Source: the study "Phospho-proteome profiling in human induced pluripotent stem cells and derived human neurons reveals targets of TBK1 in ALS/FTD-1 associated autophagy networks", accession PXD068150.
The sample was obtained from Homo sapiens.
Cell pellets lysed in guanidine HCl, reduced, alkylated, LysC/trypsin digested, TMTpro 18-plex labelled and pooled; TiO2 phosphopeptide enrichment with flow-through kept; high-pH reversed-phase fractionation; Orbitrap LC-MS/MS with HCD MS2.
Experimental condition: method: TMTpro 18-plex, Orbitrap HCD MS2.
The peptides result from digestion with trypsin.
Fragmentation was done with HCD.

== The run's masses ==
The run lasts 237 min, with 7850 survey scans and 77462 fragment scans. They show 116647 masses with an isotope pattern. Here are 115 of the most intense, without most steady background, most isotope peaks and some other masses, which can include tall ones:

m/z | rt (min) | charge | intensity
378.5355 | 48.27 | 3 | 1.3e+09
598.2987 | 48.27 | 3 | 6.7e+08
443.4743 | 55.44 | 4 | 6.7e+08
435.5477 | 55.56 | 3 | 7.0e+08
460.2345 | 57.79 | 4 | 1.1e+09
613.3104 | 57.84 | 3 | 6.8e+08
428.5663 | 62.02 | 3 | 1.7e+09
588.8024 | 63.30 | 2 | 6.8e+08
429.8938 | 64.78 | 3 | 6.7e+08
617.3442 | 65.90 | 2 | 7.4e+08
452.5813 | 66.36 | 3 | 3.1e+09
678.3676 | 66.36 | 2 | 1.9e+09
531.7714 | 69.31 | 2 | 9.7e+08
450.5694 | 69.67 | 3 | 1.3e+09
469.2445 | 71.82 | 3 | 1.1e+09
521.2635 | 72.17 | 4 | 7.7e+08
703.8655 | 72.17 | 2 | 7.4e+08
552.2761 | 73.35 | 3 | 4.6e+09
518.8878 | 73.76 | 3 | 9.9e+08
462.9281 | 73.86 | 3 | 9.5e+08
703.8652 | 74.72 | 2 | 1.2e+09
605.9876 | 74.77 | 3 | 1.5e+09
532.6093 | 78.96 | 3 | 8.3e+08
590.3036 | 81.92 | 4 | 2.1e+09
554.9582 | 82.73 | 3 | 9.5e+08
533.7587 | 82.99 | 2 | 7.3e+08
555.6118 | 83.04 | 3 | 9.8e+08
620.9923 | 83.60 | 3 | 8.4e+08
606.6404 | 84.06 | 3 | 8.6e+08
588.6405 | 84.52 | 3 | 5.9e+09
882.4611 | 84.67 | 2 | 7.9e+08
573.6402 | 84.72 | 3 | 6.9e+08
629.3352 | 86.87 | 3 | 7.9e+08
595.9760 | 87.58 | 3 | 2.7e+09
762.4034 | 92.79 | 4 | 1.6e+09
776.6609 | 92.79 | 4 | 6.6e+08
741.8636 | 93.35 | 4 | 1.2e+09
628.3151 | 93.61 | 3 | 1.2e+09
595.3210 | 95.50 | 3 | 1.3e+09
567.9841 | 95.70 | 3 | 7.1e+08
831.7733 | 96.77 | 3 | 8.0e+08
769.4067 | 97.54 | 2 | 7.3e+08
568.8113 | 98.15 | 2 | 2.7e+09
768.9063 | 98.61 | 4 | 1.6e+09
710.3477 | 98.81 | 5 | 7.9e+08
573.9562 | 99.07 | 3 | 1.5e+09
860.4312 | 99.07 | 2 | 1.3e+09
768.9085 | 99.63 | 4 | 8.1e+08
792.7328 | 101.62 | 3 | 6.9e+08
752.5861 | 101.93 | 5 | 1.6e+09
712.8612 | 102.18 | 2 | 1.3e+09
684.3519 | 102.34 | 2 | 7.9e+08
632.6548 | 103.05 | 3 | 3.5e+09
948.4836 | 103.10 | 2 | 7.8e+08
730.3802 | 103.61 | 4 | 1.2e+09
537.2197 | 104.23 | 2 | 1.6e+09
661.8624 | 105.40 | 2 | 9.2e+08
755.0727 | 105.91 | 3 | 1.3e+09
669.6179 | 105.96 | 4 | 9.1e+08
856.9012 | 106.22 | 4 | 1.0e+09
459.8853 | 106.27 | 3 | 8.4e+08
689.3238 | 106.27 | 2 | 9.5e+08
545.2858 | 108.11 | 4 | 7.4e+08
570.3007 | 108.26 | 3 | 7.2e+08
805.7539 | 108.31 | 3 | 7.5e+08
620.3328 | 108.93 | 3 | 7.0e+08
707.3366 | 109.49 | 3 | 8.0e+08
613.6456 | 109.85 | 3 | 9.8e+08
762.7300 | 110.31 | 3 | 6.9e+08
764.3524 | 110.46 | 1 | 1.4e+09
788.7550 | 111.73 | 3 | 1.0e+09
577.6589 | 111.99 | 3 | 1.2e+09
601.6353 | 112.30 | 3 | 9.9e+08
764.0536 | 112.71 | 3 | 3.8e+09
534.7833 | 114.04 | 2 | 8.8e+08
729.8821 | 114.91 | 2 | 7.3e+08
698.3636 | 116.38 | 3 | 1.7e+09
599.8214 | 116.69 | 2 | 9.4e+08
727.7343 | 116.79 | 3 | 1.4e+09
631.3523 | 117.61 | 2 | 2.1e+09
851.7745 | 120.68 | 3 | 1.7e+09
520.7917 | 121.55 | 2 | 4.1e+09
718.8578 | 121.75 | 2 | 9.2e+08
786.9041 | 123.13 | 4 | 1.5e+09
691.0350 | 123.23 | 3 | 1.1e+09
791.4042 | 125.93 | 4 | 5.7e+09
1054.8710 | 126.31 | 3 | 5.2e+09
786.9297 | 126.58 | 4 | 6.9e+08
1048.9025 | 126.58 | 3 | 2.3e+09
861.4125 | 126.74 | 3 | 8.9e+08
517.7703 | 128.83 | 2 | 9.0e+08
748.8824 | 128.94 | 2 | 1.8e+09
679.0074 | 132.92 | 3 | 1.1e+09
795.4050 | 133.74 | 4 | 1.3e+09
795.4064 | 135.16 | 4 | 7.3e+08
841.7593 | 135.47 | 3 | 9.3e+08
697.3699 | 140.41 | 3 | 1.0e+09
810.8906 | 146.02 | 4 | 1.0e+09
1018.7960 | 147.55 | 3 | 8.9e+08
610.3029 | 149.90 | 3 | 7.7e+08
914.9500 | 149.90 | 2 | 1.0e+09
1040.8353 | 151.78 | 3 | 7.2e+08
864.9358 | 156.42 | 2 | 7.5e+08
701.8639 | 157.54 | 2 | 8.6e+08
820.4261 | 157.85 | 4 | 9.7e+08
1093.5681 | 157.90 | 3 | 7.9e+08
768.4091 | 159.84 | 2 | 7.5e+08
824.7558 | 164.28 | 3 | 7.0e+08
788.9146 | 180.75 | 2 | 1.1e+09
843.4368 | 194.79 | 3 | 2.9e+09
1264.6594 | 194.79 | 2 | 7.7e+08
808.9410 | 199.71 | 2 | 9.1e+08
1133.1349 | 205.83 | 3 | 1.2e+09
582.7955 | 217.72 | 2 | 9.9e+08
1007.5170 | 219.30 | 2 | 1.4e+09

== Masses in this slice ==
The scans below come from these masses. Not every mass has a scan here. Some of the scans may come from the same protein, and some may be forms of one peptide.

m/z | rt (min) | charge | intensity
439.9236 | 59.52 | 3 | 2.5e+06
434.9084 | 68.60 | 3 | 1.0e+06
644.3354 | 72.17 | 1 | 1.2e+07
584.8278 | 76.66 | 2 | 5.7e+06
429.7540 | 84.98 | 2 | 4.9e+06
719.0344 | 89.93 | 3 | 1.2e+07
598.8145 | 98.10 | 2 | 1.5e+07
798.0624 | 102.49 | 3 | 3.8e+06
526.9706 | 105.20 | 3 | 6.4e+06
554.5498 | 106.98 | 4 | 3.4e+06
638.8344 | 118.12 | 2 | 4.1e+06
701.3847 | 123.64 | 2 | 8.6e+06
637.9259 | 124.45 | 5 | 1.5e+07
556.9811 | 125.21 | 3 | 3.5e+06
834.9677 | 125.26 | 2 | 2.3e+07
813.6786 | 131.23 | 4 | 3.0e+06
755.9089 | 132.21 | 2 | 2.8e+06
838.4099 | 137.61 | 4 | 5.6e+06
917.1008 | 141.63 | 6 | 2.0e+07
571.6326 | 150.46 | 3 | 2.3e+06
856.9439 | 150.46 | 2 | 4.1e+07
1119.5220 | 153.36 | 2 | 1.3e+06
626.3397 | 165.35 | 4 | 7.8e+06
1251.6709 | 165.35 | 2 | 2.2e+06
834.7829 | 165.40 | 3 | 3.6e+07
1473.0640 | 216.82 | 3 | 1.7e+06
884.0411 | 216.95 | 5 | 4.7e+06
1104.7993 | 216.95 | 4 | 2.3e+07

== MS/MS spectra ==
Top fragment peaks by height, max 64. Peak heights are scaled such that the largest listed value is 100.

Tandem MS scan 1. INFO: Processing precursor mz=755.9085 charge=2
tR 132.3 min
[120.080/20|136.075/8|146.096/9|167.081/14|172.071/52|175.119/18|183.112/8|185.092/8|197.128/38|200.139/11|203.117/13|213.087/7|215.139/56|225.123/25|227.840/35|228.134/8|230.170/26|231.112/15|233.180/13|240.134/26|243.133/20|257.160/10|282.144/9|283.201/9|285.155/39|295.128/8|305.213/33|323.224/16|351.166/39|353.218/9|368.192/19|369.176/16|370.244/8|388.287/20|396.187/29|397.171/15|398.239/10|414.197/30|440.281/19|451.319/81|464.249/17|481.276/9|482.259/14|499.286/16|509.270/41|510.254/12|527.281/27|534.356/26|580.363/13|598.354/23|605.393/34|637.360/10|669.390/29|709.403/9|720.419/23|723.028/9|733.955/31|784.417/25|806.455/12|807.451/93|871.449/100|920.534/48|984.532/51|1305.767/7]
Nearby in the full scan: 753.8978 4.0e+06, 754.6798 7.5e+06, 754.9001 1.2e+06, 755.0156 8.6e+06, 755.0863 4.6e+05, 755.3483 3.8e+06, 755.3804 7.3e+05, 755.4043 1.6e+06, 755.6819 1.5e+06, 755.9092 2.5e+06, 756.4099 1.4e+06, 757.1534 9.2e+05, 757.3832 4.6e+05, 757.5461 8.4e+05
Fragment annotation: 451.319 y1 +K[+304.2071]; 598.354 y2 +M[+15.9949]; 669.390 y3 +A; 784.417 y4 +D; 871.449 y5 +S; 984.532 y6 +I; 243.133 b2 +EI; 414.197 b4 +GN; 527.281 b5 +I; 534.356 y2-CH4SO; 605.393 y3-CH4SO; 720.419 y4-CH4SO; 807.451 y5-CH4SO; 920.534 y6-CH4SO; 225.123 b2-H2O; 282.144 b3-H2O; 396.187 b4-H2O; 397.171 b4-NH3; 509.270 b5-H2O; 510.254 b5-NH3; 215.139 a2; 499.286 a5; 285.155 int(IGN); 398.239 int(IGNI); 305.213 whole tag
Best candidate: EIGNIISDAM[+15.9949]K[+304.2071] [very high, 99%]
Source protein: 60 kDa heat shock protein, mitochondrial (HSPD1, P10809)

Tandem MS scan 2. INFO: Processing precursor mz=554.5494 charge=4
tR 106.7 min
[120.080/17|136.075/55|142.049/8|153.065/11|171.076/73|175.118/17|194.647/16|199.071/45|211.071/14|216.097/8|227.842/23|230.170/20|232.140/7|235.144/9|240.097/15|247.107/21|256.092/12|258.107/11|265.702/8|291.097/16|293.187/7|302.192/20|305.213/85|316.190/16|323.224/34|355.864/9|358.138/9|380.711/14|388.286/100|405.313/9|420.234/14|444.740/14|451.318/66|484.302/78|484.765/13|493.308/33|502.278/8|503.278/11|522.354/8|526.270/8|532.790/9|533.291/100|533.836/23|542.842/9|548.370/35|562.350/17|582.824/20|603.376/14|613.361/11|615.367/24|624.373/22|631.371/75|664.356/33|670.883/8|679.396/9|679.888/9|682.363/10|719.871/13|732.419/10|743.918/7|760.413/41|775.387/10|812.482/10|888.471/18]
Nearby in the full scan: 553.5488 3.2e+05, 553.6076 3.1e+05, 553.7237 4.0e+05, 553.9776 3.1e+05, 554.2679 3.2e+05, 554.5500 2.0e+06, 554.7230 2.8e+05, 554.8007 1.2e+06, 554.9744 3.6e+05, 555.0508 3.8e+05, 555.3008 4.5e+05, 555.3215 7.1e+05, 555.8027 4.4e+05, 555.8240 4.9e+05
Fragment annotation: none
Best candidate: not identified

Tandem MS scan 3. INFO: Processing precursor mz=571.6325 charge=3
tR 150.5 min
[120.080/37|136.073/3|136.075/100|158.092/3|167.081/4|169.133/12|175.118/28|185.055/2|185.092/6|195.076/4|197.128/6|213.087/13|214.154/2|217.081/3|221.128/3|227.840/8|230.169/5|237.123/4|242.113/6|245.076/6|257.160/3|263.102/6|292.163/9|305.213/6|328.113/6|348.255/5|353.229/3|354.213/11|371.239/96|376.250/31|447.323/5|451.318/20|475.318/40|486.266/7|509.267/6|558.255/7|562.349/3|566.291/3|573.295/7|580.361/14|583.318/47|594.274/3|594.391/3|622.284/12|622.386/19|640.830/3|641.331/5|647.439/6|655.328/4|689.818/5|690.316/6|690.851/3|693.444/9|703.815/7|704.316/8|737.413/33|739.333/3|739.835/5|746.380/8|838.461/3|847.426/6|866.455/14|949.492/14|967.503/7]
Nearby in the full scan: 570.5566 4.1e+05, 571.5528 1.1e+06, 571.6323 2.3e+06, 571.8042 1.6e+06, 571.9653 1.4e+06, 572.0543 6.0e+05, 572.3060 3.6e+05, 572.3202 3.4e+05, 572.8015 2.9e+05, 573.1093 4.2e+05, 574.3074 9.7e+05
Fragment annotation: 175.118 y1 +R; 371.239 y3 +PV; 486.266 y4 +D; 583.318 y5 +P; 292.163 y5 2+; 746.380 y6 +Y; 847.426 y7 +T; 376.250 b1 +[+304.2071]-A; 475.318 b2 +V; 622.386 b3 +F; 737.413 b4 +D; 866.455 b5 +E; 967.503 b6 +T; 158.092 y1-NH3; 257.160 y2-NH3; 353.229 y3-H2O; 354.213 y3-NH3; 566.291 y5-NH3; 949.492 b6-H2O; 348.255 a1; 447.323 a2; 594.391 a3; 838.461 a5; 169.133 int(PV-CO); 185.092 int(PD-CO); 197.128 int(PV); 213.087 int(PD); 217.081 int(DE-CO); 245.076 int(DE); 263.102 int(FD); 120.080 imm F; 136.075 imm Y; 305.213 whole tag
Best candidate: [+304.2071]-AVFDETYPDPVR [very high, 99%]
Source protein: Alanine--tRNA ligase, cytoplasmic (AARS1, P49588)

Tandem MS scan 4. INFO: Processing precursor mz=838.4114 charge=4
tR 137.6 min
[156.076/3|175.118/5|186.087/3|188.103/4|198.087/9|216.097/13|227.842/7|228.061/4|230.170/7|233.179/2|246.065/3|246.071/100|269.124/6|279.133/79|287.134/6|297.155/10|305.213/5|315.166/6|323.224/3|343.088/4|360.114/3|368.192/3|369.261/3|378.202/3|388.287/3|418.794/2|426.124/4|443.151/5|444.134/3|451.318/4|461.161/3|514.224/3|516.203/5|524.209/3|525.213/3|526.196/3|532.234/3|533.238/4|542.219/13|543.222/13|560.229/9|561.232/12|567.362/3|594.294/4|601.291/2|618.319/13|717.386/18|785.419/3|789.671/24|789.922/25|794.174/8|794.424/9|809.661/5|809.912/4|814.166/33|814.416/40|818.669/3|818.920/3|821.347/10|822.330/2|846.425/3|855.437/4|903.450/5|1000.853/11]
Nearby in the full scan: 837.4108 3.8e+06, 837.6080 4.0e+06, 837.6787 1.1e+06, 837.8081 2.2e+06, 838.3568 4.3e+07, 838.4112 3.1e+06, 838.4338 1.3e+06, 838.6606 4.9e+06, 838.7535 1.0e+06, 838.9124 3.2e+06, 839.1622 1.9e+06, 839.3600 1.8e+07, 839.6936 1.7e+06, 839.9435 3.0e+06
Fragment annotation: 175.118 y1 +R; 618.319 y6; 717.386 y7 +V; 903.450 y9 +AD; 369.261 b1 2+ +[+304.2071]-K[+304.2071]; 418.794 b2 2+ +V; 601.291 y6-NH3; 846.425 y13-NH3 2+; 567.362 b5-H3PO4 2+; 305.213 whole tag
Best candidate: [+304.2071]-K[+304.2071]VLS[+79.9663]DS[+79.9663]EDEEK[+304.2071]DADVPGTSTR [high, 90%]
Source protein: PH-interacting protein (PHIP, Q8WWQ0)

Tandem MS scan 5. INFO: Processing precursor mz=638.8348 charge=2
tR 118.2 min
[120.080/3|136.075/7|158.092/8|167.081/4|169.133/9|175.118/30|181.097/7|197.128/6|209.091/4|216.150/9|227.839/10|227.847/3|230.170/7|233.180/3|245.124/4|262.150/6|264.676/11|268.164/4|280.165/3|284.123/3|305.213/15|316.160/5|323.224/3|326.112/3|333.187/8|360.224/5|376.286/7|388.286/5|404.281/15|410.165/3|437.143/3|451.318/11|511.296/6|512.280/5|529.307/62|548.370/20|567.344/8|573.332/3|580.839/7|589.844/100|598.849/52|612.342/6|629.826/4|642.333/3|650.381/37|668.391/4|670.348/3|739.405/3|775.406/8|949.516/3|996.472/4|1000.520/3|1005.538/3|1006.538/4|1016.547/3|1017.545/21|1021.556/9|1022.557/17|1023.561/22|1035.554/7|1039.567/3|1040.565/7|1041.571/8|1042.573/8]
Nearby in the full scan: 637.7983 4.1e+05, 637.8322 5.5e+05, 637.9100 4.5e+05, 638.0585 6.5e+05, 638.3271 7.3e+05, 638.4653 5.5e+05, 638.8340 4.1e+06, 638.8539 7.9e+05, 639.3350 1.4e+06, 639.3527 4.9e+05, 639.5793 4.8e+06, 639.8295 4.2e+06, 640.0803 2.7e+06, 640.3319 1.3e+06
Fragment annotation: 175.118 y1 +R; 262.150 y2 +S; 333.187 y3 +A; 529.307 y5 +PV; 404.281 b1 +[+304.2071]-V; 567.344 b2 +Y; 158.092 y1-NH3; 245.124 y2-NH3; 316.160 y3-NH3; 511.296 y5-H2O; 512.280 y5-NH3; 612.342 y6-H3PO4; 775.406 y7-H3PO4; 650.381 b3-H3PO4; 376.286 a1; 589.844 p-H3PO4 2+; 629.826 p-H2O 2+; 169.133 int(PV-CO); 197.128 int(PV); 268.164 int(PVA); 136.075 imm Y; 305.213 whole tag
Best candidate: [+304.2071]-VYT[+79.9663]PVASR [very high, 99%]
Source protein: E3 ubiquitin-protein ligase RAD18 (RAD18, Q9NS91)

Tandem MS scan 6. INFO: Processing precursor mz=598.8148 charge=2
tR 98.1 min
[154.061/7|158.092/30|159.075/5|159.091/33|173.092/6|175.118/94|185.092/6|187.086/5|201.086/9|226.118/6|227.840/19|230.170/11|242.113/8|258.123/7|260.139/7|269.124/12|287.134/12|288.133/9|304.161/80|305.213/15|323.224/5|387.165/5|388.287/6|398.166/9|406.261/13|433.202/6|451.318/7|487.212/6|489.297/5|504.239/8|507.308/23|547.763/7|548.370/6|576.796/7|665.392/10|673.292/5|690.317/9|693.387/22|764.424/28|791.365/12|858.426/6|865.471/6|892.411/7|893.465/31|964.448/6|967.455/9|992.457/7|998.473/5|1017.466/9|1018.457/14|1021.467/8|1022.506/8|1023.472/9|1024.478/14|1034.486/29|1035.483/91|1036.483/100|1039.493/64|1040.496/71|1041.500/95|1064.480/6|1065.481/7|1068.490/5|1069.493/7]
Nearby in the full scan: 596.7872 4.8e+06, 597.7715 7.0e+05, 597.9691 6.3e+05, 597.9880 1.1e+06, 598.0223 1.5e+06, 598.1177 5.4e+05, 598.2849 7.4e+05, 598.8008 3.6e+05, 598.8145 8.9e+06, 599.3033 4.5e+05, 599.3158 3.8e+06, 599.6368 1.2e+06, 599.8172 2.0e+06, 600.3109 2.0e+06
Fragment annotation: 175.118 y1 +R; 304.161 y2 +E; 433.202 y3 +E; 504.239 y4 +A; 690.317 y5 +W; 791.365 y6 +T; 406.261 b1 +[+304.2071]-T; 507.308 b2 +T; 693.387 b3 +W; 764.424 b4 +A; 893.465 b5 +E; 1022.506 b6 +E; 158.092 y1-NH3; 287.134 y2-NH3; 487.212 y4-NH3; 673.292 y5-NH3; 489.297 b2-H2O; 665.392 a3; 865.471 a5; 387.165 int(WAE); 159.091 imm W; 305.213 whole tag
Best candidate: [+304.2071]-TTWAEER [very high, 99%]
Source protein: Isoform 2 of Protein LSM14 homolog B (LSM14B, Q9BX40-2) (or a close relative)

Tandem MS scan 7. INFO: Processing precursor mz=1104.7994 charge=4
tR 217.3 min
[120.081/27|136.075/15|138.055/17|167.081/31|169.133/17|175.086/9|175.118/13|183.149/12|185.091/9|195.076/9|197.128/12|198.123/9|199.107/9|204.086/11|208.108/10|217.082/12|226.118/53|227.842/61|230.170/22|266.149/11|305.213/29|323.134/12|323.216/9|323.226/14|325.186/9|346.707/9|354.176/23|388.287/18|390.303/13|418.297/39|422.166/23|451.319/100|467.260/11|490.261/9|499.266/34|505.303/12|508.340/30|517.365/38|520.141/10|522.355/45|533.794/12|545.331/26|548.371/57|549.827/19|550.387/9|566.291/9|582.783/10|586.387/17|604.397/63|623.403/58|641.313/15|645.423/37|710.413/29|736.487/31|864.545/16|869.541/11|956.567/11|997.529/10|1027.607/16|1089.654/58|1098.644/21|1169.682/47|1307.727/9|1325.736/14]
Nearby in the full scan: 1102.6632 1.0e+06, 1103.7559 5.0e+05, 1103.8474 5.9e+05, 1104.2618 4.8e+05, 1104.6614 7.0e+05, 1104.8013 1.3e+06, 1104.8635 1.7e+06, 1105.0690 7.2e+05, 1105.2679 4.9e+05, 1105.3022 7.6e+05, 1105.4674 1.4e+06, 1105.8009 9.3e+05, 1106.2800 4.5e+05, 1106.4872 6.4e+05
Fragment annotation: 451.319 y1 +K[+304.2071]; 522.355 y2 +A; 623.403 y3 +T; 736.487 y4 +L; 864.545 y5 +Q; 1089.654 y7 +PQ; 545.331 y7 2+; 418.297 b1 +[+304.2071]-L; 517.365 b2 +V; 604.397 b3 +S; 869.541 b6 +PPA; 956.567 b7 +S; 1027.607 b8 +A; 1098.644 b9 +A; 1169.682 b10 +A; 586.387 b3-H2O; 1325.736 b12-H3PO4; 390.303 a1; 167.081 int(SP-H2O); 169.133 int(PV-CO); 185.091 int(SP); 197.128 int(PV); 198.123 int(PQ-CO); 217.082 int(SE); 226.118 int(PQ); 266.149 int(PPA); 325.186 int(QPV); 354.176 int(PQQ); 467.260 int(PQQL); 641.313 int(PVSELD); 305.213 whole tag
Best candidate: [+304.2071]-LVSPPASAAASS[+79.9663]PSSS[+79.9663]PSPQPVSELDLSSEPQQLTAK[+304.2071] [very low, 15%]; or [+304.2071]-LVSPPASAAASS[+79.9663]PSSSPS[+79.9663]PQPVSELDLSSEPQQLTAK[+304.2071] [very low, 15%]; or [+304.2071]-LVSPPASAAASSPSSS[+79.9663]PS[+79.9663]PQPVSELDLSSEPQQLTAK[+304.2071] [very low, 5%]
The peaks do not settle the modification site.
Source protein: Isoform 2 of Protein LSM14 homolog B (LSM14B, Q9BX40-2) (or a close relative), if the peptide is right

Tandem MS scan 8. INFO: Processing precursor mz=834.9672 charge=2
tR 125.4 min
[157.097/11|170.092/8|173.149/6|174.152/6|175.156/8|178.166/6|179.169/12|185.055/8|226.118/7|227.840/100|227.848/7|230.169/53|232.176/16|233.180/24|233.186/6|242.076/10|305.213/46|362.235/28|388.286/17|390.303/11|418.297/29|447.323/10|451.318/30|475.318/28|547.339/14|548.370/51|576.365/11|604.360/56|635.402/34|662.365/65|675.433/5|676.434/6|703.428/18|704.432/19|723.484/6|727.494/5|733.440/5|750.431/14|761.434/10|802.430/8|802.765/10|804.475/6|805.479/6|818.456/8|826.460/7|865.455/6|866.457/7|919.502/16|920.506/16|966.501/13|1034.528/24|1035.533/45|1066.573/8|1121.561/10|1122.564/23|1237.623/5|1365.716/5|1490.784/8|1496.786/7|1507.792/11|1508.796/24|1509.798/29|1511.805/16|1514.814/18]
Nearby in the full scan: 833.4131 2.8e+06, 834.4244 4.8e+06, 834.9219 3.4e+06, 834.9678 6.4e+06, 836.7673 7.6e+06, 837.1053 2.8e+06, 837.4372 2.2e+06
Fragment annotation: 451.318 y1 +K[+304.2071]; 548.370 y2 +P; 635.402 y3 +S; 750.431 y4 +D; 865.455 y5 +D; 966.501 y6 +T; 362.235 b1 +[+304.2071]-G; 475.318 b2 +L; 604.360 b3 +E; 703.428 b4 +V; 804.475 b5 +T; 919.502 b6 +D; 1034.528 b7 +D; 1121.561 b8 +S; 447.323 a2; 576.365 a3; 675.433 a4; 305.213 whole tag; 920.506 b6 isotope
Best candidate: [+304.2071]-GLEVTDDSPK[+304.2071] [very high, 99%]
Source protein: Alanine--tRNA ligase, cytoplasmic (AARS1, P49588)

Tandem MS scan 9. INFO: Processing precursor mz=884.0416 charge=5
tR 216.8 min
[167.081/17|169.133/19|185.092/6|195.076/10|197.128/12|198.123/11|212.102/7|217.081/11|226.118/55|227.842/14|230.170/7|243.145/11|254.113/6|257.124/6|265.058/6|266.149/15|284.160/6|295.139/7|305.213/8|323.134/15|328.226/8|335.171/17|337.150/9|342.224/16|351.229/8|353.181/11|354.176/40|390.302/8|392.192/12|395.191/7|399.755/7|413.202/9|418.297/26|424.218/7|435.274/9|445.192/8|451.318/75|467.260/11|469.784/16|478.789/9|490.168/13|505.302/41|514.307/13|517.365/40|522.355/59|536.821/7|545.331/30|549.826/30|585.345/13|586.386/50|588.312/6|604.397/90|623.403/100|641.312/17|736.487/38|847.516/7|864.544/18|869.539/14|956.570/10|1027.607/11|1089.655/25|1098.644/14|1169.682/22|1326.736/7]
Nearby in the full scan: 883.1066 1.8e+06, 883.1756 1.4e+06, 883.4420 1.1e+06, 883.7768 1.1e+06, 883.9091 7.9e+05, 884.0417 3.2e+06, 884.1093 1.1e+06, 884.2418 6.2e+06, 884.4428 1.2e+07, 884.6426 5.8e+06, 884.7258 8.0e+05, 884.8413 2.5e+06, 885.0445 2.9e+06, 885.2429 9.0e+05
Fragment annotation: 451.318 y1 +K[+304.2071]; 522.355 y2 +A; 623.403 y3 +T; 736.487 y4 +L; 864.544 y5 +Q; 1089.655 y7 +PQ; 545.331 y7 2+; 418.297 b1 +[+304.2071]-L; 517.365 b2 +V; 604.397 b3 +S; 869.539 b6 +PPA; 956.570 b7 +S; 1027.607 b8 +A; 1098.644 b9 +A; 1169.682 b10 +A; 847.516 y5-NH3; 536.821 y7-NH3 2+; 586.386 b3-H2O; 390.302 a1; 167.081 int(SP-H2O); 169.133 int(PV-CO); 185.092 int(SP); 197.128 int(PV); 198.123 int(PQ-CO); 217.081 int(SE); 226.118 int(PQ); 257.124 int(QQ); 265.058 int(S[+79.9663]P); 266.149 int(PPA); 284.160 int(VSP); 353.181 int(SPPA); 354.176 int(PQQ); 413.202 int(PVSE); 424.218 int(PPASA); 445.192 int(SELD); 467.260 int(PQQL); 641.312 int(PVSELD); 305.213 whole tag
Best candidate: [+304.2071]-LVSPPASAAASS[+79.9663]PSSS[+79.9663]PSPQPVSELDLSSEPQQLTAK[+304.2071] [very low, 15%]; or [+304.2071]-LVSPPASAAASS[+79.9663]PSSSPS[+79.9663]PQPVSELDLSSEPQQLTAK[+304.2071] [very low, 15%]; or [+304.2071]-LVSPPASAAASSPSSS[+79.9663]PS[+79.9663]PQPVSELDLSSEPQQLTAK[+304.2071] [very low, 10%]
The peaks do not settle the modification site.
Source protein: Isoform 2 of Protein LSM14 homolog B (LSM14B, Q9BX40-2) (or a close relative), if the peptide is right

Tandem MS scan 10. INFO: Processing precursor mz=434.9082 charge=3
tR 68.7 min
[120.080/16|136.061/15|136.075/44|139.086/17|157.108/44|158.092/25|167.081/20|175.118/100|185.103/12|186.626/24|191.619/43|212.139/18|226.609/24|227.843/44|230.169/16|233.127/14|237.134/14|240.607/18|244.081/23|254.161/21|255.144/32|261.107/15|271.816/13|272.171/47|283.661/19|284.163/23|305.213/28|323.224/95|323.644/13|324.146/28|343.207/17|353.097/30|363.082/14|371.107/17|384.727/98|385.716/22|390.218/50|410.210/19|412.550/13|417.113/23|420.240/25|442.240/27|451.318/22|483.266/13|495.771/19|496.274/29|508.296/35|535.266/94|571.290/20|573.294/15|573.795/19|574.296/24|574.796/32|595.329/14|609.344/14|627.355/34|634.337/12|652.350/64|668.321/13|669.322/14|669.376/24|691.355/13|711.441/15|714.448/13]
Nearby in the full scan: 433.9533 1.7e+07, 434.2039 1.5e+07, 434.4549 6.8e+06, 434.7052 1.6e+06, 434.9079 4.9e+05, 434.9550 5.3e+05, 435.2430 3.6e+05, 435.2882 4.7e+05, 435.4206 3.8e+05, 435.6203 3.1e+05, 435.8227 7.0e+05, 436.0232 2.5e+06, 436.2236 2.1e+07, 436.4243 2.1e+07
Fragment annotation: 175.118 y1 +R; 272.171 y2 +P; 669.376 y6; 384.727 y7 2+ +V; 442.240 y8 2+ +D; 420.240 b1 +[+304.2071]-D; 535.266 b2 +D; 634.337 b3 +V; 691.355 b4 +G; 157.108 y1-H2O; 158.092 y1-NH3; 254.161 y2-H2O; 255.144 y2-NH3; 508.296 y4-NH3; 595.329 y5-NH3; 652.350 y6-NH3; 305.213 whole tag
Best candidate: [+304.2071]-DDVGSPRPR [very high, 99%]
Source protein: Ras-related protein Rab-34, isoform NARR (RAB34, P0DI83)

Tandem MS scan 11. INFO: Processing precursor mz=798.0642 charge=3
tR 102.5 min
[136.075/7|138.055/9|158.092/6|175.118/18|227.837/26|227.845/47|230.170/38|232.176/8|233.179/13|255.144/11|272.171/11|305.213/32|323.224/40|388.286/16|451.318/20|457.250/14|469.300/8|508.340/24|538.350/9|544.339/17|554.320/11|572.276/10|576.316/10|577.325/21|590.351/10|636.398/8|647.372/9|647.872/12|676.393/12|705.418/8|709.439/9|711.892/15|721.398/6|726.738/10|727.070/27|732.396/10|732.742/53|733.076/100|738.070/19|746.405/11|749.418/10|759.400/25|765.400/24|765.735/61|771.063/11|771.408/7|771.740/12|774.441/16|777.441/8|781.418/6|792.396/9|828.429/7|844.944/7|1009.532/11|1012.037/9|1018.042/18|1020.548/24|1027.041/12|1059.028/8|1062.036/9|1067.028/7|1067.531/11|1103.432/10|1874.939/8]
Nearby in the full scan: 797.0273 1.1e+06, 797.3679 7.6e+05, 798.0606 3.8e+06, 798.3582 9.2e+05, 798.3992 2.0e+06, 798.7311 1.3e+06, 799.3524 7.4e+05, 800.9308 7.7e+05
Fragment annotation: 451.318 y1 +K[+304.2071]; 508.340 y2 +G; 636.398 y3 +Q; 469.300 b3 2+ +[+304.2071]-K[+304.2071]AE; 590.351 b5 2+ +NQ; 647.372 b6 2+ +N; 711.892 b7 2+ +E; 705.418 y4-H3PO4; 746.405 b8-H3PO4 2+; 765.400 p-H3PO4 3+; 305.213 whole tag; 647.872 b6 2+ isotope; 765.735 p-H3PO4 3+ isotope
Best candidate: [+304.2071]-K[+304.2071]AENQNES[+79.9663]S[+79.9663]QGK[+304.2071] [high, 90%]
Source protein: Serine/threonine-protein kinase tousled-like 1 (TLK1, Q9UKI8)

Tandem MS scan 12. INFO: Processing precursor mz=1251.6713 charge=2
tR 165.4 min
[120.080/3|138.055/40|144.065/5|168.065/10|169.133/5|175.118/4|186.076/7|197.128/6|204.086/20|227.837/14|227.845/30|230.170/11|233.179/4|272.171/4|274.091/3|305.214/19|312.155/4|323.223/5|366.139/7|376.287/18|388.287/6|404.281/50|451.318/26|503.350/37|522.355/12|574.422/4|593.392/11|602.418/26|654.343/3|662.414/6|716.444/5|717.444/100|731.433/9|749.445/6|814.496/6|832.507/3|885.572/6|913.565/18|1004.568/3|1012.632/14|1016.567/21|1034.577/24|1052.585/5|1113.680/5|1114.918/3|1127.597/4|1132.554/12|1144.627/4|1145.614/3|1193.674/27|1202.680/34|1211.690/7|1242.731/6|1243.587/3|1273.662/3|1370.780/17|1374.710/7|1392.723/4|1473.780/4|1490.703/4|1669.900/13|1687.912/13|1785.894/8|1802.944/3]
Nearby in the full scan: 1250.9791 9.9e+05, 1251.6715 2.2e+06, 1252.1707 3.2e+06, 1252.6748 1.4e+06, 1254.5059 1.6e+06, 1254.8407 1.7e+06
Fragment annotation: 451.318 y1 +K[+304.2071]; 522.355 y2 +A; 593.392 y3 +A; 1132.554 y8; 1490.703 y11 +TEQ; 1785.894 y14 +PVV; 404.281 b1 +[+304.2071]-V; 503.350 b2 +V; 602.418 b3 +V; 717.444 b4 +D; 814.496 b5 +P; 913.565 b6 +V; 1012.632 b7 +V; 1113.680 b8 +T; 1242.731 b9 +E; 1370.780 b10 +Q; 662.414 y4-H3PO4; 749.445 y5-H3PO4; 1034.577 y8-H3PO4; 1243.587 y9-NH3; 1392.723 y11-H3PO4; 1687.912 y14-H3PO4; 1802.944 y15-H3PO4; 376.287 a1; 574.422 a3; 885.572 a6; 1202.680 p-H3PO4 2+; 169.133 int(PV-CO); 197.128 int(PV); 312.155 int(VDP); 654.343 int(PVVTEQ); 305.214 whole tag
Best candidate: [+304.2071]-VVVDPVVTEQPSTSS[+79.9663]AAK[+304.2071] [high, 85%]; or [+304.2071]-VVVDPVVTEQPSTS[+79.9663]SAAK[+304.2071] [very low, 10%]
The peaks do not settle the modification site.
Source protein: PH-interacting protein (PHIP, Q8WWQ0)

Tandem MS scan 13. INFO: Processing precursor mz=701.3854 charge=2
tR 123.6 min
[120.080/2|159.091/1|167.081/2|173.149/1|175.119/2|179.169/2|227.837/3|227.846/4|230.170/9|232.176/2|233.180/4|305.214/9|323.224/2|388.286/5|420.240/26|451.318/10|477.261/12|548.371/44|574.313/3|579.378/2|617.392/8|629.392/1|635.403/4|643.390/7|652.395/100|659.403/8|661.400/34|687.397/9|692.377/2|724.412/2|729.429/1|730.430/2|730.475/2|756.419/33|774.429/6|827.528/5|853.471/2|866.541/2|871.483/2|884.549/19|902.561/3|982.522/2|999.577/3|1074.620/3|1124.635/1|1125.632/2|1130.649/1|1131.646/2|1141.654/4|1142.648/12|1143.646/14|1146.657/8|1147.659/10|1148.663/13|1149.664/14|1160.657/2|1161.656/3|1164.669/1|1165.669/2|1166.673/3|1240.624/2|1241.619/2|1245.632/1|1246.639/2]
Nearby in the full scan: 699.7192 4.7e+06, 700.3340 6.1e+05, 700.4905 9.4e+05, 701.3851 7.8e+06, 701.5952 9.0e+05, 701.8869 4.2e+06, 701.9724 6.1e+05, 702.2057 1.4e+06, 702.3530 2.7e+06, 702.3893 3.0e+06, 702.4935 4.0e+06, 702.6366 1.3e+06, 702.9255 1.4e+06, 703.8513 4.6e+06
Fragment annotation: 451.318 y1 +K[+304.2071]; 548.371 y2 +P; 982.522 y6; 420.240 b1 +[+304.2071]-D; 477.261 b2 +G; 574.313 b3 +P; 687.397 b4 +I; 617.392 y3-H3PO4; 730.475 y4-H3PO4; 827.528 y5-H3PO4; 884.549 y6-H3PO4; 756.419 b5-H3PO4; 853.471 b6-H3PO4; 659.403 a4; 652.395 p-H3PO4 2+; 692.377 p-H2O 2+; 305.214 whole tag
Best candidate: [+304.2071]-DGPIS[+79.9663]PK[+304.2071] [very high, 99%]
Source protein: PH-interacting protein (PHIP, Q8WWQ0)

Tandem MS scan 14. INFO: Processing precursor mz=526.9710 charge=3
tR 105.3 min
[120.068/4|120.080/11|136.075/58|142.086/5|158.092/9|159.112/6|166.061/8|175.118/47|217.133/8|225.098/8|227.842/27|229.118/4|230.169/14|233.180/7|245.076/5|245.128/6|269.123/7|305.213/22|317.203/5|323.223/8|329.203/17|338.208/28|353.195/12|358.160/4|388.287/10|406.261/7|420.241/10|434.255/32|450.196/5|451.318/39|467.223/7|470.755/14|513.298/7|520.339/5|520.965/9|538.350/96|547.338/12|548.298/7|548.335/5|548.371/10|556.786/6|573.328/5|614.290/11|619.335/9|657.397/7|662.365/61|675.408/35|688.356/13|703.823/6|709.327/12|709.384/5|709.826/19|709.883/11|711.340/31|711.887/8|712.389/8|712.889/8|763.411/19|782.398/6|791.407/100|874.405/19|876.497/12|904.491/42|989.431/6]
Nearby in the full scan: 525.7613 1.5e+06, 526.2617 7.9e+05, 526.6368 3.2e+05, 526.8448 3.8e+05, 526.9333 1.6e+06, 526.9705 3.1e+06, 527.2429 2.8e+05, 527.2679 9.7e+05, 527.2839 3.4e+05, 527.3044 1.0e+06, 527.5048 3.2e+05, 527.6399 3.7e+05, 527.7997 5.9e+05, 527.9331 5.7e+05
Fragment annotation: 451.318 y1 +K[+304.2071]; 538.350 y2 +S; 675.408 y3 +H; 338.208 y3 2+; 573.328 y7 2+; 434.255 b1 +[+304.2071]-E; 547.338 b2 +I; 662.365 b3 +D; 791.407 b4 +E; 904.491 b5 +I; 520.339 y2-H2O; 657.397 y3-H2O; 329.203 y3-H2O 2+; 406.261 a1; 763.411 a4; 876.497 a5; 520.965 p-H2O 3+; 225.098 int(HS); 229.118 int(ID); 245.076 int(DE); 358.160 int(IDE); 467.223 int(EIHS); 305.213 whole tag
Best candidate: [+304.2071]-EIDEIHSK[+304.2071] [very high, 99%]
Source protein: E3 ubiquitin-protein ligase RAD18 (RAD18, Q9NS91)

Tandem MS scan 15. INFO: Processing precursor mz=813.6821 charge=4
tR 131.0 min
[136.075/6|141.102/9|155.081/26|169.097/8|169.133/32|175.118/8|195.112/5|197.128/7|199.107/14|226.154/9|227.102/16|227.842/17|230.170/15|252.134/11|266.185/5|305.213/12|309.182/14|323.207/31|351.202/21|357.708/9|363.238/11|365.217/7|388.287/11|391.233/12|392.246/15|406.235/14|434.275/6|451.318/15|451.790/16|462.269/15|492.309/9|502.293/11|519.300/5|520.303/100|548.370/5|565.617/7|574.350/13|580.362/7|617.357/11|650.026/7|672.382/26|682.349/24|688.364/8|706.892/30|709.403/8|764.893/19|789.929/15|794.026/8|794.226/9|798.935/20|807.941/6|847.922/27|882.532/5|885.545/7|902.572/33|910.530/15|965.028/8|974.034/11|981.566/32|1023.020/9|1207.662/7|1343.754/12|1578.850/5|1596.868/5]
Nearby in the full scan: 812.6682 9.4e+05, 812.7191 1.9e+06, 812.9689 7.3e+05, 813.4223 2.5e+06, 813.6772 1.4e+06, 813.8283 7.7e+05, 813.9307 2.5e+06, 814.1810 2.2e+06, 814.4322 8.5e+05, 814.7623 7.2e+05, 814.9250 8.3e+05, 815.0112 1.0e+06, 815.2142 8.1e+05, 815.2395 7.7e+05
Fragment annotation: 175.118 y1 +R; 902.572 y5; 451.790 y5 2+; 1343.754 y9; 672.382 y9 2+; 847.922 y12 2+ +PSS[+79.9663]; 565.617 y12 3+; 1023.020 y16 2+; 682.349 y16 3+; 392.246 b1 +[+304.2071]-S; 520.303 b2 +Q; 617.357 b3 +P; 910.530 b6 +PPV; 981.566 b7 +A; 1207.662 b9 +PE; 885.545 y5-NH3; 706.892 y10-H3PO4 2+; 1596.868 y12-H3PO4; 798.935 y12-H3PO4 2+; 974.034 y16-H3PO4 2+; 502.293 b2-H2O; 492.309 a2; 882.532 a6; 141.102 int(AP-CO); 155.081 int(PG); 169.097 int(AP); 169.133 int(PV-CO); 195.112 int(PP); 197.128 int(PV); 199.107 int(PT); 227.102 int(PE); 252.134 int(PGP); 351.202 int(PGPV); 365.217 int(PPVA); 391.233 int(PPPV); 462.269 int(PPPVA); 305.213 whole tag
Best candidate: [+304.2071]-SQPPPVAPEPGPVPSS[+79.9663]PSQEPPTK[+304.2071]R [high, 90%]
Source protein: UBX domain-containing protein 1 (UBXN1, Q04323)

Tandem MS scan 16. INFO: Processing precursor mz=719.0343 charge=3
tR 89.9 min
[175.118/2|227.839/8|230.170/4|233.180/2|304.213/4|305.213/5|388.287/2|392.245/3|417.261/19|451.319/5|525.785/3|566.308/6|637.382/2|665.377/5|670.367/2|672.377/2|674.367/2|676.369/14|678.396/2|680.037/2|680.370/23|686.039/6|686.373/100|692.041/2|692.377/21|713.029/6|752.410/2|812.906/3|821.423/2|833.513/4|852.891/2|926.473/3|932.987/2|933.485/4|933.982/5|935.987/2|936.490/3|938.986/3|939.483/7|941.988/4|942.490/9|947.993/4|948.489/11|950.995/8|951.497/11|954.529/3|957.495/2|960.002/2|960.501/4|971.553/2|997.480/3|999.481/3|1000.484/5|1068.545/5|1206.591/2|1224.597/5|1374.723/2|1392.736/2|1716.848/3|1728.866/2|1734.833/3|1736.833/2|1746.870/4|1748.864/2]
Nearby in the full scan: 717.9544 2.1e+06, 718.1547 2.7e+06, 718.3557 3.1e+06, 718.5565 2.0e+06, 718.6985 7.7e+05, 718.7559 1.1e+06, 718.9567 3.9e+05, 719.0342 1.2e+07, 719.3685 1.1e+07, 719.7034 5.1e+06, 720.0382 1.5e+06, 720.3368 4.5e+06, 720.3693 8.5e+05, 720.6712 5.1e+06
Fragment annotation: 451.319 y1 +K[+304.2071]; 304.213 y2 2+ +R; 833.513 y4 +PE; 417.261 y4 2+; 392.245 b1 +[+304.2071]-S; 566.308 b3 +SS; 665.377 b4 +V; 752.410 b5 +S; 926.473 b7 +SS; 1068.545 b9 +AA; 852.891 b14 2+; 1392.736 y11-H3PO4; 821.423 b6-H2O; 1224.597 b11-H3PO4; 637.382 a4; 686.373 p-H3PO4 3+; 713.029 p-H2O 3+; 305.213 whole tag
Best candidate: [+304.2071]-SSSVSSSAASS[+79.9663]PERK[+304.2071] [high, 90%]; or [+304.2071]-SSSVSSSAAS[+79.9663]SPERK[+304.2071] [very low, 10%]
The peaks do not settle the modification site.
Source protein: PH-interacting protein (PHIP, Q8WWQ0)

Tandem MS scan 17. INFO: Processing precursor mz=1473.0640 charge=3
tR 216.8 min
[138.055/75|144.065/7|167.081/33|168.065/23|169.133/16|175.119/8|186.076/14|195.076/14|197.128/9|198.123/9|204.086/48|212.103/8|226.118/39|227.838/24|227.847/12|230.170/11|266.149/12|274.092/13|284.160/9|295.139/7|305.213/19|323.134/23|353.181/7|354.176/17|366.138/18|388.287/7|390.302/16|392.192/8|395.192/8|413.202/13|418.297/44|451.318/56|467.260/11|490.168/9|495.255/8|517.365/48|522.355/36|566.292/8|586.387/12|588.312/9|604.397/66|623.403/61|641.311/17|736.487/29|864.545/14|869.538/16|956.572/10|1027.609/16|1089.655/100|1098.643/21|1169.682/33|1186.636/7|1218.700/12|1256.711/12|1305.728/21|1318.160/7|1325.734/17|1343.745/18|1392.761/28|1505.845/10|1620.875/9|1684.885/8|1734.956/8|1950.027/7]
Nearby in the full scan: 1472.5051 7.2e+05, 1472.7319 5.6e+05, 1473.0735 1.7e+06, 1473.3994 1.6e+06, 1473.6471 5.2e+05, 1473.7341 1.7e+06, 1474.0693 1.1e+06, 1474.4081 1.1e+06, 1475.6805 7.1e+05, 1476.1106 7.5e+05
Fragment annotation: 451.318 y1 +K[+304.2071]; 522.355 y2 +A; 623.403 y3 +T; 736.487 y4 +L; 864.545 y5 +Q; 1089.655 y7 +PQ; 1218.700 y8 +E; 1305.728 y9 +S; 1392.761 y10 +S; 1505.845 y11 +L; 1620.875 y12 +D; 1950.027 y15 +SEL; 1318.160 y21 2+; 418.297 b1 +[+304.2071]-L; 517.365 b2 +V; 604.397 b3 +S; 869.538 b6 +PPA; 956.572 b7 +S; 1027.609 b8 +A; 1098.643 b9 +A; 1169.682 b10 +A; 1256.711 b11 +S; 1343.745 b12 +S; 586.387 b3-H2O; 1325.734 b12-H2O; 390.302 a1; 169.133 int(PV-CO); 197.128 int(PV); 198.123 int(PQ-CO); 226.118 int(PQ); 266.149 int(PPA); 284.160 int(VSP); 353.181 int(SPPA); 354.176 int(PQQ); 413.202 int(PVSE); 467.260 int(PQQL); 490.168 int(PS[+79.9663]PQ); 495.255 int(PPASAA); 641.311 int(PVSELD); 305.213 whole tag
Best candidate: [+304.2071]-LVSPPASAAASSPSSS[+79.9663]PS[+79.9663]PQPVSELDLSSEPQQLTAK[+304.2071] selected as M+1 [low, 55%]; or [+304.2071]-LVSPPASAAASSPS[+79.9663]SSPS[+79.9663]PQPVSELDLSSEPQQLTAK[+304.2071] selected as M+1 [very low, 10%]; or [+304.2071]-LVSPPASAAASSPSS[+79.9663]SPS[+79.9663]PQPVSELDLSSEPQQLTAK[+304.2071] selected as M+1 [very low, 10%]; or [+304.2071]-LVSPPASAAASSPS[+79.9663]SS[+79.9663]PSPQPVSELDLSSEPQQLTAK[+304.2071] selected as M+1 [very low, 5%]
The peaks do not settle the modification site.
Source protein: Isoform 2 of Protein LSM14 homolog B (LSM14B, Q9BX40-2) (or a close relative), if the peptide is right

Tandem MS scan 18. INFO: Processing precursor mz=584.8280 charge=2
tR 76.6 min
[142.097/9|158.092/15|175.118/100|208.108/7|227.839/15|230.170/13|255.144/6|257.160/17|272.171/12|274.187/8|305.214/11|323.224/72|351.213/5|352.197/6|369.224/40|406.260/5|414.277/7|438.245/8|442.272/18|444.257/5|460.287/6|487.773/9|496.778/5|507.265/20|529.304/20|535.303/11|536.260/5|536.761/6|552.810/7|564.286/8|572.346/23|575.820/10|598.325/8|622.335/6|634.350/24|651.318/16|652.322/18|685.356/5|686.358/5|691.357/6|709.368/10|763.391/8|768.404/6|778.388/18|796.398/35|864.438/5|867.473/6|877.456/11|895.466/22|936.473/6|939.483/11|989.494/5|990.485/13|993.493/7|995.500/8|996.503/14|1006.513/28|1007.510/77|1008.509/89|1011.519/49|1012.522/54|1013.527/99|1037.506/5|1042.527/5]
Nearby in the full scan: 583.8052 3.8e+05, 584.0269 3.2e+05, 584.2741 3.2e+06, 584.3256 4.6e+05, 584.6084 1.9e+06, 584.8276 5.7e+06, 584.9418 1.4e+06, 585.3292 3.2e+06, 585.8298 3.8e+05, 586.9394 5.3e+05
Fragment annotation: 175.118 y1 +R; 274.187 y2 +V; 460.287 y4 +SV; 634.350 y6 +SS; 763.391 y7 +E; 406.260 b1 +[+304.2071]-T; 535.303 b2 +E; 622.335 b3 +S; 709.368 b4 +S; 796.398 b5 +S; 895.466 b6 +V; 158.092 y1-NH3; 257.160 y2-NH3; 442.272 y4-H2O; 529.304 y5-H2O; 691.357 b4-H2O; 778.388 b5-H2O; 877.456 b6-H2O; 768.404 a5; 867.473 a6; 575.820 p-H2O 2+; 305.214 whole tag
Best candidate: [+304.2071]-TESSSVVR [very high, 99%]
Source protein: PH-interacting protein (PHIP, Q8WWQ0)

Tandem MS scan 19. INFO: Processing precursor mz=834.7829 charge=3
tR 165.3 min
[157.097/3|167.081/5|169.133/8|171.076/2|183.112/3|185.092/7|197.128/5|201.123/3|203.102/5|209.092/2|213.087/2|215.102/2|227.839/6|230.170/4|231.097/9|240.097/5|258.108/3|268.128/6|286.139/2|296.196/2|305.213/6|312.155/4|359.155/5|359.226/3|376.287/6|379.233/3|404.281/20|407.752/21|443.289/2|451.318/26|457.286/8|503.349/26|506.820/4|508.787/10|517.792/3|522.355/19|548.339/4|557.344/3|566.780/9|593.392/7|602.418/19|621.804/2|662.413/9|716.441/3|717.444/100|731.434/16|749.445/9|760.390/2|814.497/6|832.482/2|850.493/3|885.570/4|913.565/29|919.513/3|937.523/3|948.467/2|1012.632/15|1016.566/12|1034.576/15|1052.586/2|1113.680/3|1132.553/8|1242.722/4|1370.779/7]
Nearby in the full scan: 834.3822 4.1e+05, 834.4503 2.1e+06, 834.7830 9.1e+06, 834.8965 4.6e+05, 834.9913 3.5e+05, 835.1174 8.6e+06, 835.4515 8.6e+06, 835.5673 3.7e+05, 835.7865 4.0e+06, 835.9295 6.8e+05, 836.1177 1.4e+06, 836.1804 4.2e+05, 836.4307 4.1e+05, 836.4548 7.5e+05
The same neutral mass as scan 12, in a different charge state and at about the same time. The peaks in common include scan 12's b7, b8, b9, b10, y1, y2, y3 and y8.
Fragment annotation: 451.318 y1 +K[+304.2071]; 522.355 y2 +A; 593.392 y3 +A; 760.390 y4 +S[+79.9663]; 948.467 y6 +TS; 1132.553 y8 +PS; 566.780 y8 2+; 404.281 b1 +[+304.2071]-V; 503.349 b2 +V; 602.418 b3 +V; 717.444 b4 +D; 814.497 b5 +P; 913.565 b6 +V; 1012.632 b7 +V; 1113.680 b8 +T; 1242.722 b9 +E; 1370.779 b10 +Q; 662.413 y4-H3PO4; 749.445 y5-H3PO4; 850.493 y6-H3PO4; 937.523 y7-H3PO4; 1034.576 y8-H3PO4; 517.792 y8-H3PO4 2+; 621.804 y9-H2O 2+; 376.287 a1; 885.570 a6; 157.097 int(PS-CO); 167.081 int(PS-H2O); 169.133 int(PV-CO); 183.112 int(VT-H2O); 185.092 int(PS); 197.128 int(PV); 201.123 int(VT); 203.102 int(TE-CO); 213.087 int(DP); 215.102 int(VD); 231.097 int(TE); 240.097 int(EQ-H2O); 258.108 int(EQ); 268.128 int(PST-H2O); 286.139 int(PST); 296.196 int(PVV); 312.155 int(VDP); 359.155 int(TEQ); 305.213 whole tag
Best candidate: [+304.2071]-VVVDPVVTEQPSTSS[+79.9663]AAK[+304.2071] [very high, 98%]
Source protein: PH-interacting protein (PHIP, Q8WWQ0)

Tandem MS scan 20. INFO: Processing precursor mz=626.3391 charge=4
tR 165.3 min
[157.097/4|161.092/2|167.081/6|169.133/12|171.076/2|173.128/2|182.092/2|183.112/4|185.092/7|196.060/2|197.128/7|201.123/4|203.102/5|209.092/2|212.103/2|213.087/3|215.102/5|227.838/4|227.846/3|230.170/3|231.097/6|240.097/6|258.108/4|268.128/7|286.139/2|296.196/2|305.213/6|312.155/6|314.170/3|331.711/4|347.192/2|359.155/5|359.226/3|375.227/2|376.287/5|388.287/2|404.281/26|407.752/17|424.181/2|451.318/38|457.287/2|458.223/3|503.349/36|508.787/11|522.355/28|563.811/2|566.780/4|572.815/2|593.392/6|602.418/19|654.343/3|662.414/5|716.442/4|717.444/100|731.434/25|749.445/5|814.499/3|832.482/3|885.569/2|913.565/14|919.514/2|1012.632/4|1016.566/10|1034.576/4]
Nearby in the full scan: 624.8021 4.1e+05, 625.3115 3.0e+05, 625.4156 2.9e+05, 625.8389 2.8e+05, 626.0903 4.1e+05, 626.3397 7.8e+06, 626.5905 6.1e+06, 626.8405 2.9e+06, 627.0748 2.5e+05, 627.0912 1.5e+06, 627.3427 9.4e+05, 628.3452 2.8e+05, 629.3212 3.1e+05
The same neutral mass as scan 19, in a different charge state and at about the same time. Recurring here: that scan's b4, b5, b6, b7, y1, y2, y3 and y8 2+.
Fragment annotation: 451.318 y1 +K[+304.2071]; 522.355 y2 +A; 593.392 y3 +A; 566.780 y8 2+; 404.281 b1 +[+304.2071]-V; 503.349 b2 +V; 602.418 b3 +V; 717.444 b4 +D; 814.499 b5 +P; 913.565 b6 +V; 1012.632 b7 +V; 662.414 y4-H3PO4; 331.711 y4-H3PO4 2+; 749.445 y5-H3PO4; 375.227 y5-H3PO4 2+; 1034.576 y8-H3PO4; 376.287 a1; 885.569 a6; 157.097 int(PS-CO); 167.081 int(PS-H2O); 169.133 int(PV-CO); 173.128 int(VT-CO); 183.112 int(VT-H2O); 185.092 int(PS); 197.128 int(PV); 201.123 int(VT); 203.102 int(TE-CO); 213.087 int(DP); 215.102 int(VD); 231.097 int(TE); 240.097 int(EQ-H2O); 258.108 int(EQ); 268.128 int(PST-H2O); 286.139 int(PST); 296.196 int(PVV); 312.155 int(VDP); 314.170 int(VVD); 359.155 int(TEQ); 458.223 int(VTEQ); 654.343 int(PVVTEQ); 305.213 whole tag
Best candidate: [+304.2071]-VVVDPVVTEQPSTSS[+79.9663]AAK[+304.2071] [high, 95%]
Source protein: PH-interacting protein (PHIP, Q8WWQ0)

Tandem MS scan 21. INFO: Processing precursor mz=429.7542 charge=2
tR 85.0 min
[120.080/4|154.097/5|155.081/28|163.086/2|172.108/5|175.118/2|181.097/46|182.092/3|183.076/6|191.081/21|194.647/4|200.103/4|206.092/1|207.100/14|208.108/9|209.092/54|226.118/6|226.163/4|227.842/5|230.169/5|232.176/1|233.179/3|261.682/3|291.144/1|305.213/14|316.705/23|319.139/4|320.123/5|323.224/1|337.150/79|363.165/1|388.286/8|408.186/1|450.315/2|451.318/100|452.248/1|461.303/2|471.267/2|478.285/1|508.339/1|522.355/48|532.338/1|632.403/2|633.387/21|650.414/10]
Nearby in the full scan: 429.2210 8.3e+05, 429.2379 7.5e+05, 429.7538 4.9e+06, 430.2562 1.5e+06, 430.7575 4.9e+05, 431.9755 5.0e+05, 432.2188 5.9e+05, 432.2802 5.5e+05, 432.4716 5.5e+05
Fragment annotation: none
Best candidate: no peptide assigned

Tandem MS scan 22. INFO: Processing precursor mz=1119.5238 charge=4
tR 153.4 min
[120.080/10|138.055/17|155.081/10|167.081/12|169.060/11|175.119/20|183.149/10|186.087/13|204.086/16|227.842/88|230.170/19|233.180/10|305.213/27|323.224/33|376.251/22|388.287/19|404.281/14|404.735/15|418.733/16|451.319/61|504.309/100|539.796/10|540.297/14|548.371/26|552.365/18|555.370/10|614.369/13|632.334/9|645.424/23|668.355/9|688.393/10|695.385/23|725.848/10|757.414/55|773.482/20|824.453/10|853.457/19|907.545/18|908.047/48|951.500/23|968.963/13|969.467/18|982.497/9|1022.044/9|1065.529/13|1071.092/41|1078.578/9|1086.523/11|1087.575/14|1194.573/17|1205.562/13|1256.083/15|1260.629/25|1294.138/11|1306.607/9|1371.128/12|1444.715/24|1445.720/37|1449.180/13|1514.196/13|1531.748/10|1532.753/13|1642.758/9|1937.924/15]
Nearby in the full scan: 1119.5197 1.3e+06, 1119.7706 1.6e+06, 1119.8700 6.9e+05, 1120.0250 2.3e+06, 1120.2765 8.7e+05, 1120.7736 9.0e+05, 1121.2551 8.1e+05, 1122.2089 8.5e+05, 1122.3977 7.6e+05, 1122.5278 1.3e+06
Fragment annotation: 175.119 y1 +R; 695.385 y5; 951.500 y7 +QQ; 1260.629 y10 +PPD; 1444.715 y12 +PS; 1531.748 y13 +S; 968.963 y18 2+; 376.251 b1 +[+304.2071]-A; 504.309 b2 +Q; 688.393 b4 +PS; 1065.529 b7 +S[+79.9663]PL; 1194.573 b8 +E; 757.414 b5-H3PO4; 120.080 imm F; 305.213 whole tag; 969.467 y18 2+ isotope; 1445.720 y12 isotope; 1532.753 y13 isotope
Best candidate: [+304.2071]-AQPSS[+79.9663]PLEGQAEGVETTGSQEAPGGGHSPSPPDQQPIYFR [high, 90%]
Source protein: Autophagy-related protein 2 homolog A (ATG2A, Q2TAZ0)

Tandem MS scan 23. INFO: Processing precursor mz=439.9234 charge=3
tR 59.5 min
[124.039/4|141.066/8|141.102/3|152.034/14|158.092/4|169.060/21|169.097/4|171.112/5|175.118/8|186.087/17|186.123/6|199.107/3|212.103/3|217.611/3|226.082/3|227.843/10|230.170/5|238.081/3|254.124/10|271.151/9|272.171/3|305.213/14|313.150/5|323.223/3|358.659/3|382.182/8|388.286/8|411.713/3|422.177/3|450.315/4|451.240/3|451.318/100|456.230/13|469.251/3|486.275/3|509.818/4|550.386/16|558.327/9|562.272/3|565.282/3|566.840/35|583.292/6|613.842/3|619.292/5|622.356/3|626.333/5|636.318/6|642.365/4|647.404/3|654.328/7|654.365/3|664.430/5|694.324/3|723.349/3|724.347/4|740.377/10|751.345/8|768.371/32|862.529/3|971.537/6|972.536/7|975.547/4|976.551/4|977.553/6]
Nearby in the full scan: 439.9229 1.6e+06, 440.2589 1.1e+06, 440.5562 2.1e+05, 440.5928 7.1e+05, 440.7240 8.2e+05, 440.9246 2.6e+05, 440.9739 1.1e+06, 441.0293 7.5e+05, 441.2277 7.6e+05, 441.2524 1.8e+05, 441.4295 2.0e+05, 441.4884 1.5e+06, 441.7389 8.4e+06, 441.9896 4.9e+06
Fragment annotation: 451.318 y1 +K[+304.2071]; 550.386 y2 +V; 664.430 y3 +N; 862.529 y5 +PT; 509.818 y6 2+ +R; 566.840 y7 2+ +N; 186.087 b2 +GQ; 456.230 b4 +NR; 654.328 b6 +PT; 768.371 b7 +N; 647.404 y3-NH3; 558.327 y7-NH3 2+; 622.356 y8-NH3 2+; 169.060 b2-NH3; 636.318 b6-H2O; 751.345 b7-NH3; 158.092 a2; 626.333 a6; 740.377 a7; 171.112 int(PT-CO); 199.107 int(PT); 271.151 int(NR); 313.150 int(PTN); 469.251 int(NRPT); 305.213 whole tag
Best candidate: GQNRPTNVK[+304.2071] [very high, 99%]
Source protein: Isoform 2 of Protein LSM14 homolog B (LSM14B, Q9BX40-2) (or a close relative)

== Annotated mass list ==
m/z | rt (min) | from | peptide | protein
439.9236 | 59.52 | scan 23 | GQNRPTNVK[+304.2071] | LSM14B (or a close relative)
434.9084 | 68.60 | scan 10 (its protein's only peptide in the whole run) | [+304.2071]-DDVGSPRPR | RAB34 (rests on one peptide)
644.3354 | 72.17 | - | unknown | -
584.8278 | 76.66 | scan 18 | [+304.2071]-TESSSVVR | PHIP
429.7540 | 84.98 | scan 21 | unknown | -
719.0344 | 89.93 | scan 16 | [+304.2071]-SSSVSSSAASS[+79.9663]PERK[+304.2071] (site uncertain) | PHIP
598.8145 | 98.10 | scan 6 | [+304.2071]-TTWAEER | LSM14B (or a close relative)
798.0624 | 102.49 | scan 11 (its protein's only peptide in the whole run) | [+304.2071]-K[+304.2071]AENQNES[+79.9663]S[+79.9663]QGK[+304.2071] | TLK1 (rests on one peptide)
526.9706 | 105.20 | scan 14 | [+304.2071]-EIDEIHSK[+304.2071] | RAD18
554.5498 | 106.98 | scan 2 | unknown | -
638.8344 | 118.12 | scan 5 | [+304.2071]-VYT[+79.9663]PVASR | RAD18
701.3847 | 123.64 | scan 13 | [+304.2071]-DGPIS[+79.9663]PK[+304.2071] | PHIP
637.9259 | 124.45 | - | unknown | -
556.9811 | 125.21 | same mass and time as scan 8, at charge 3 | [+304.2071]-GLEVTDDSPK[+304.2071] | AARS1
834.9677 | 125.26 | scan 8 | [+304.2071]-GLEVTDDSPK[+304.2071] | AARS1
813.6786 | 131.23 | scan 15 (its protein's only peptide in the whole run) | [+304.2071]-SQPPPVAPEPGPVPSS[+79.9663]PSQEPPTK[+304.2071]R | UBXN1 (rests on one peptide)
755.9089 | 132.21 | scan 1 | EIGNIISDAM[+15.9949]K[+304.2071] | HSPD1
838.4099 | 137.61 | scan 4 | [+304.2071]-K[+304.2071]VLS[+79.9663]DS[+79.9663]EDEEK[+304.2071]DADVPGTSTR | PHIP
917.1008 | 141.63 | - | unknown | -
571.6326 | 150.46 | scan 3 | [+304.2071]-AVFDETYPDPVR | AARS1
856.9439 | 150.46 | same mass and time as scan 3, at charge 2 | [+304.2071]-AVFDETYPDPVR | AARS1
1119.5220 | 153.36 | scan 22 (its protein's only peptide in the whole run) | [+304.2071]-AQPSS[+79.9663]PLEGQAEGVETTGSQEAPGGGHSPSPPDQQPIYFR | ATG2A (rests on one peptide)
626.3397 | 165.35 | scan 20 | [+304.2071]-VVVDPVVTEQPSTSS[+79.9663]AAK[+304.2071] | PHIP
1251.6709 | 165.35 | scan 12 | [+304.2071]-VVVDPVVTEQPSTSS[+79.9663]AAK[+304.2071] (site uncertain) | PHIP
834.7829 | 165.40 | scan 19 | [+304.2071]-VVVDPVVTEQPSTSS[+79.9663]AAK[+304.2071] | PHIP
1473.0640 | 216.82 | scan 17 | [+304.2071]-LVSPPASAAASSPSSS[+79.9663]PS[+79.9663]PQPVSELDLSSEPQQLTAK[+304.2071] selected as M+1 (uncertain) | LSM14B (or a close relative), if the peptide is right
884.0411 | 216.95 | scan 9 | [+304.2071]-LVSPPASAAASS[+79.9663]PSSS[+79.9663]PSPQPVSELDLSSEPQQLTAK[+304.2071] (only a guess) | LSM14B (or a close relative), if the peptide is right
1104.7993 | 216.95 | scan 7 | [+304.2071]-LVSPPASAAASS[+79.9663]PSSS[+79.9663]PSPQPVSELDLSSEPQQLTAK[+304.2071] (only a guess) | LSM14B (or a close relative), if the peptide is right

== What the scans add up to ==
- Scans 3 and 8: 2 peptides of Alanine--tRNA ligase, cytoplasmic (AARS1, P49588). These scans cover residues 477-486 and 684-695 of its 968 residues.
- Scans 4, 12, 13, 16, 18, 19 and 20: 5 peptides of PH-interacting protein (PHIP, Q8WWQ0). These scans cover residues 907-913, 1278-1298, 1447-1461, 1498-1505 and 1511-1528 of its 1821 residues.
- Scans 5 and 14: 2 peptides of E3 ubiquitin-protein ligase RAD18 (RAD18, Q9NS91). These scans cover residues 116-123 and 334-341 of its 495 residues.
- Scans 6 and 23: 2 peptides of Isoform 2 of Protein LSM14 homolog B (LSM14B, Q9BX40-2). These scans cover residues 235-243 and 333-339 of its 385 residues. Each could also come from a close relative. Scans 7, 9 and 17 may belong here too.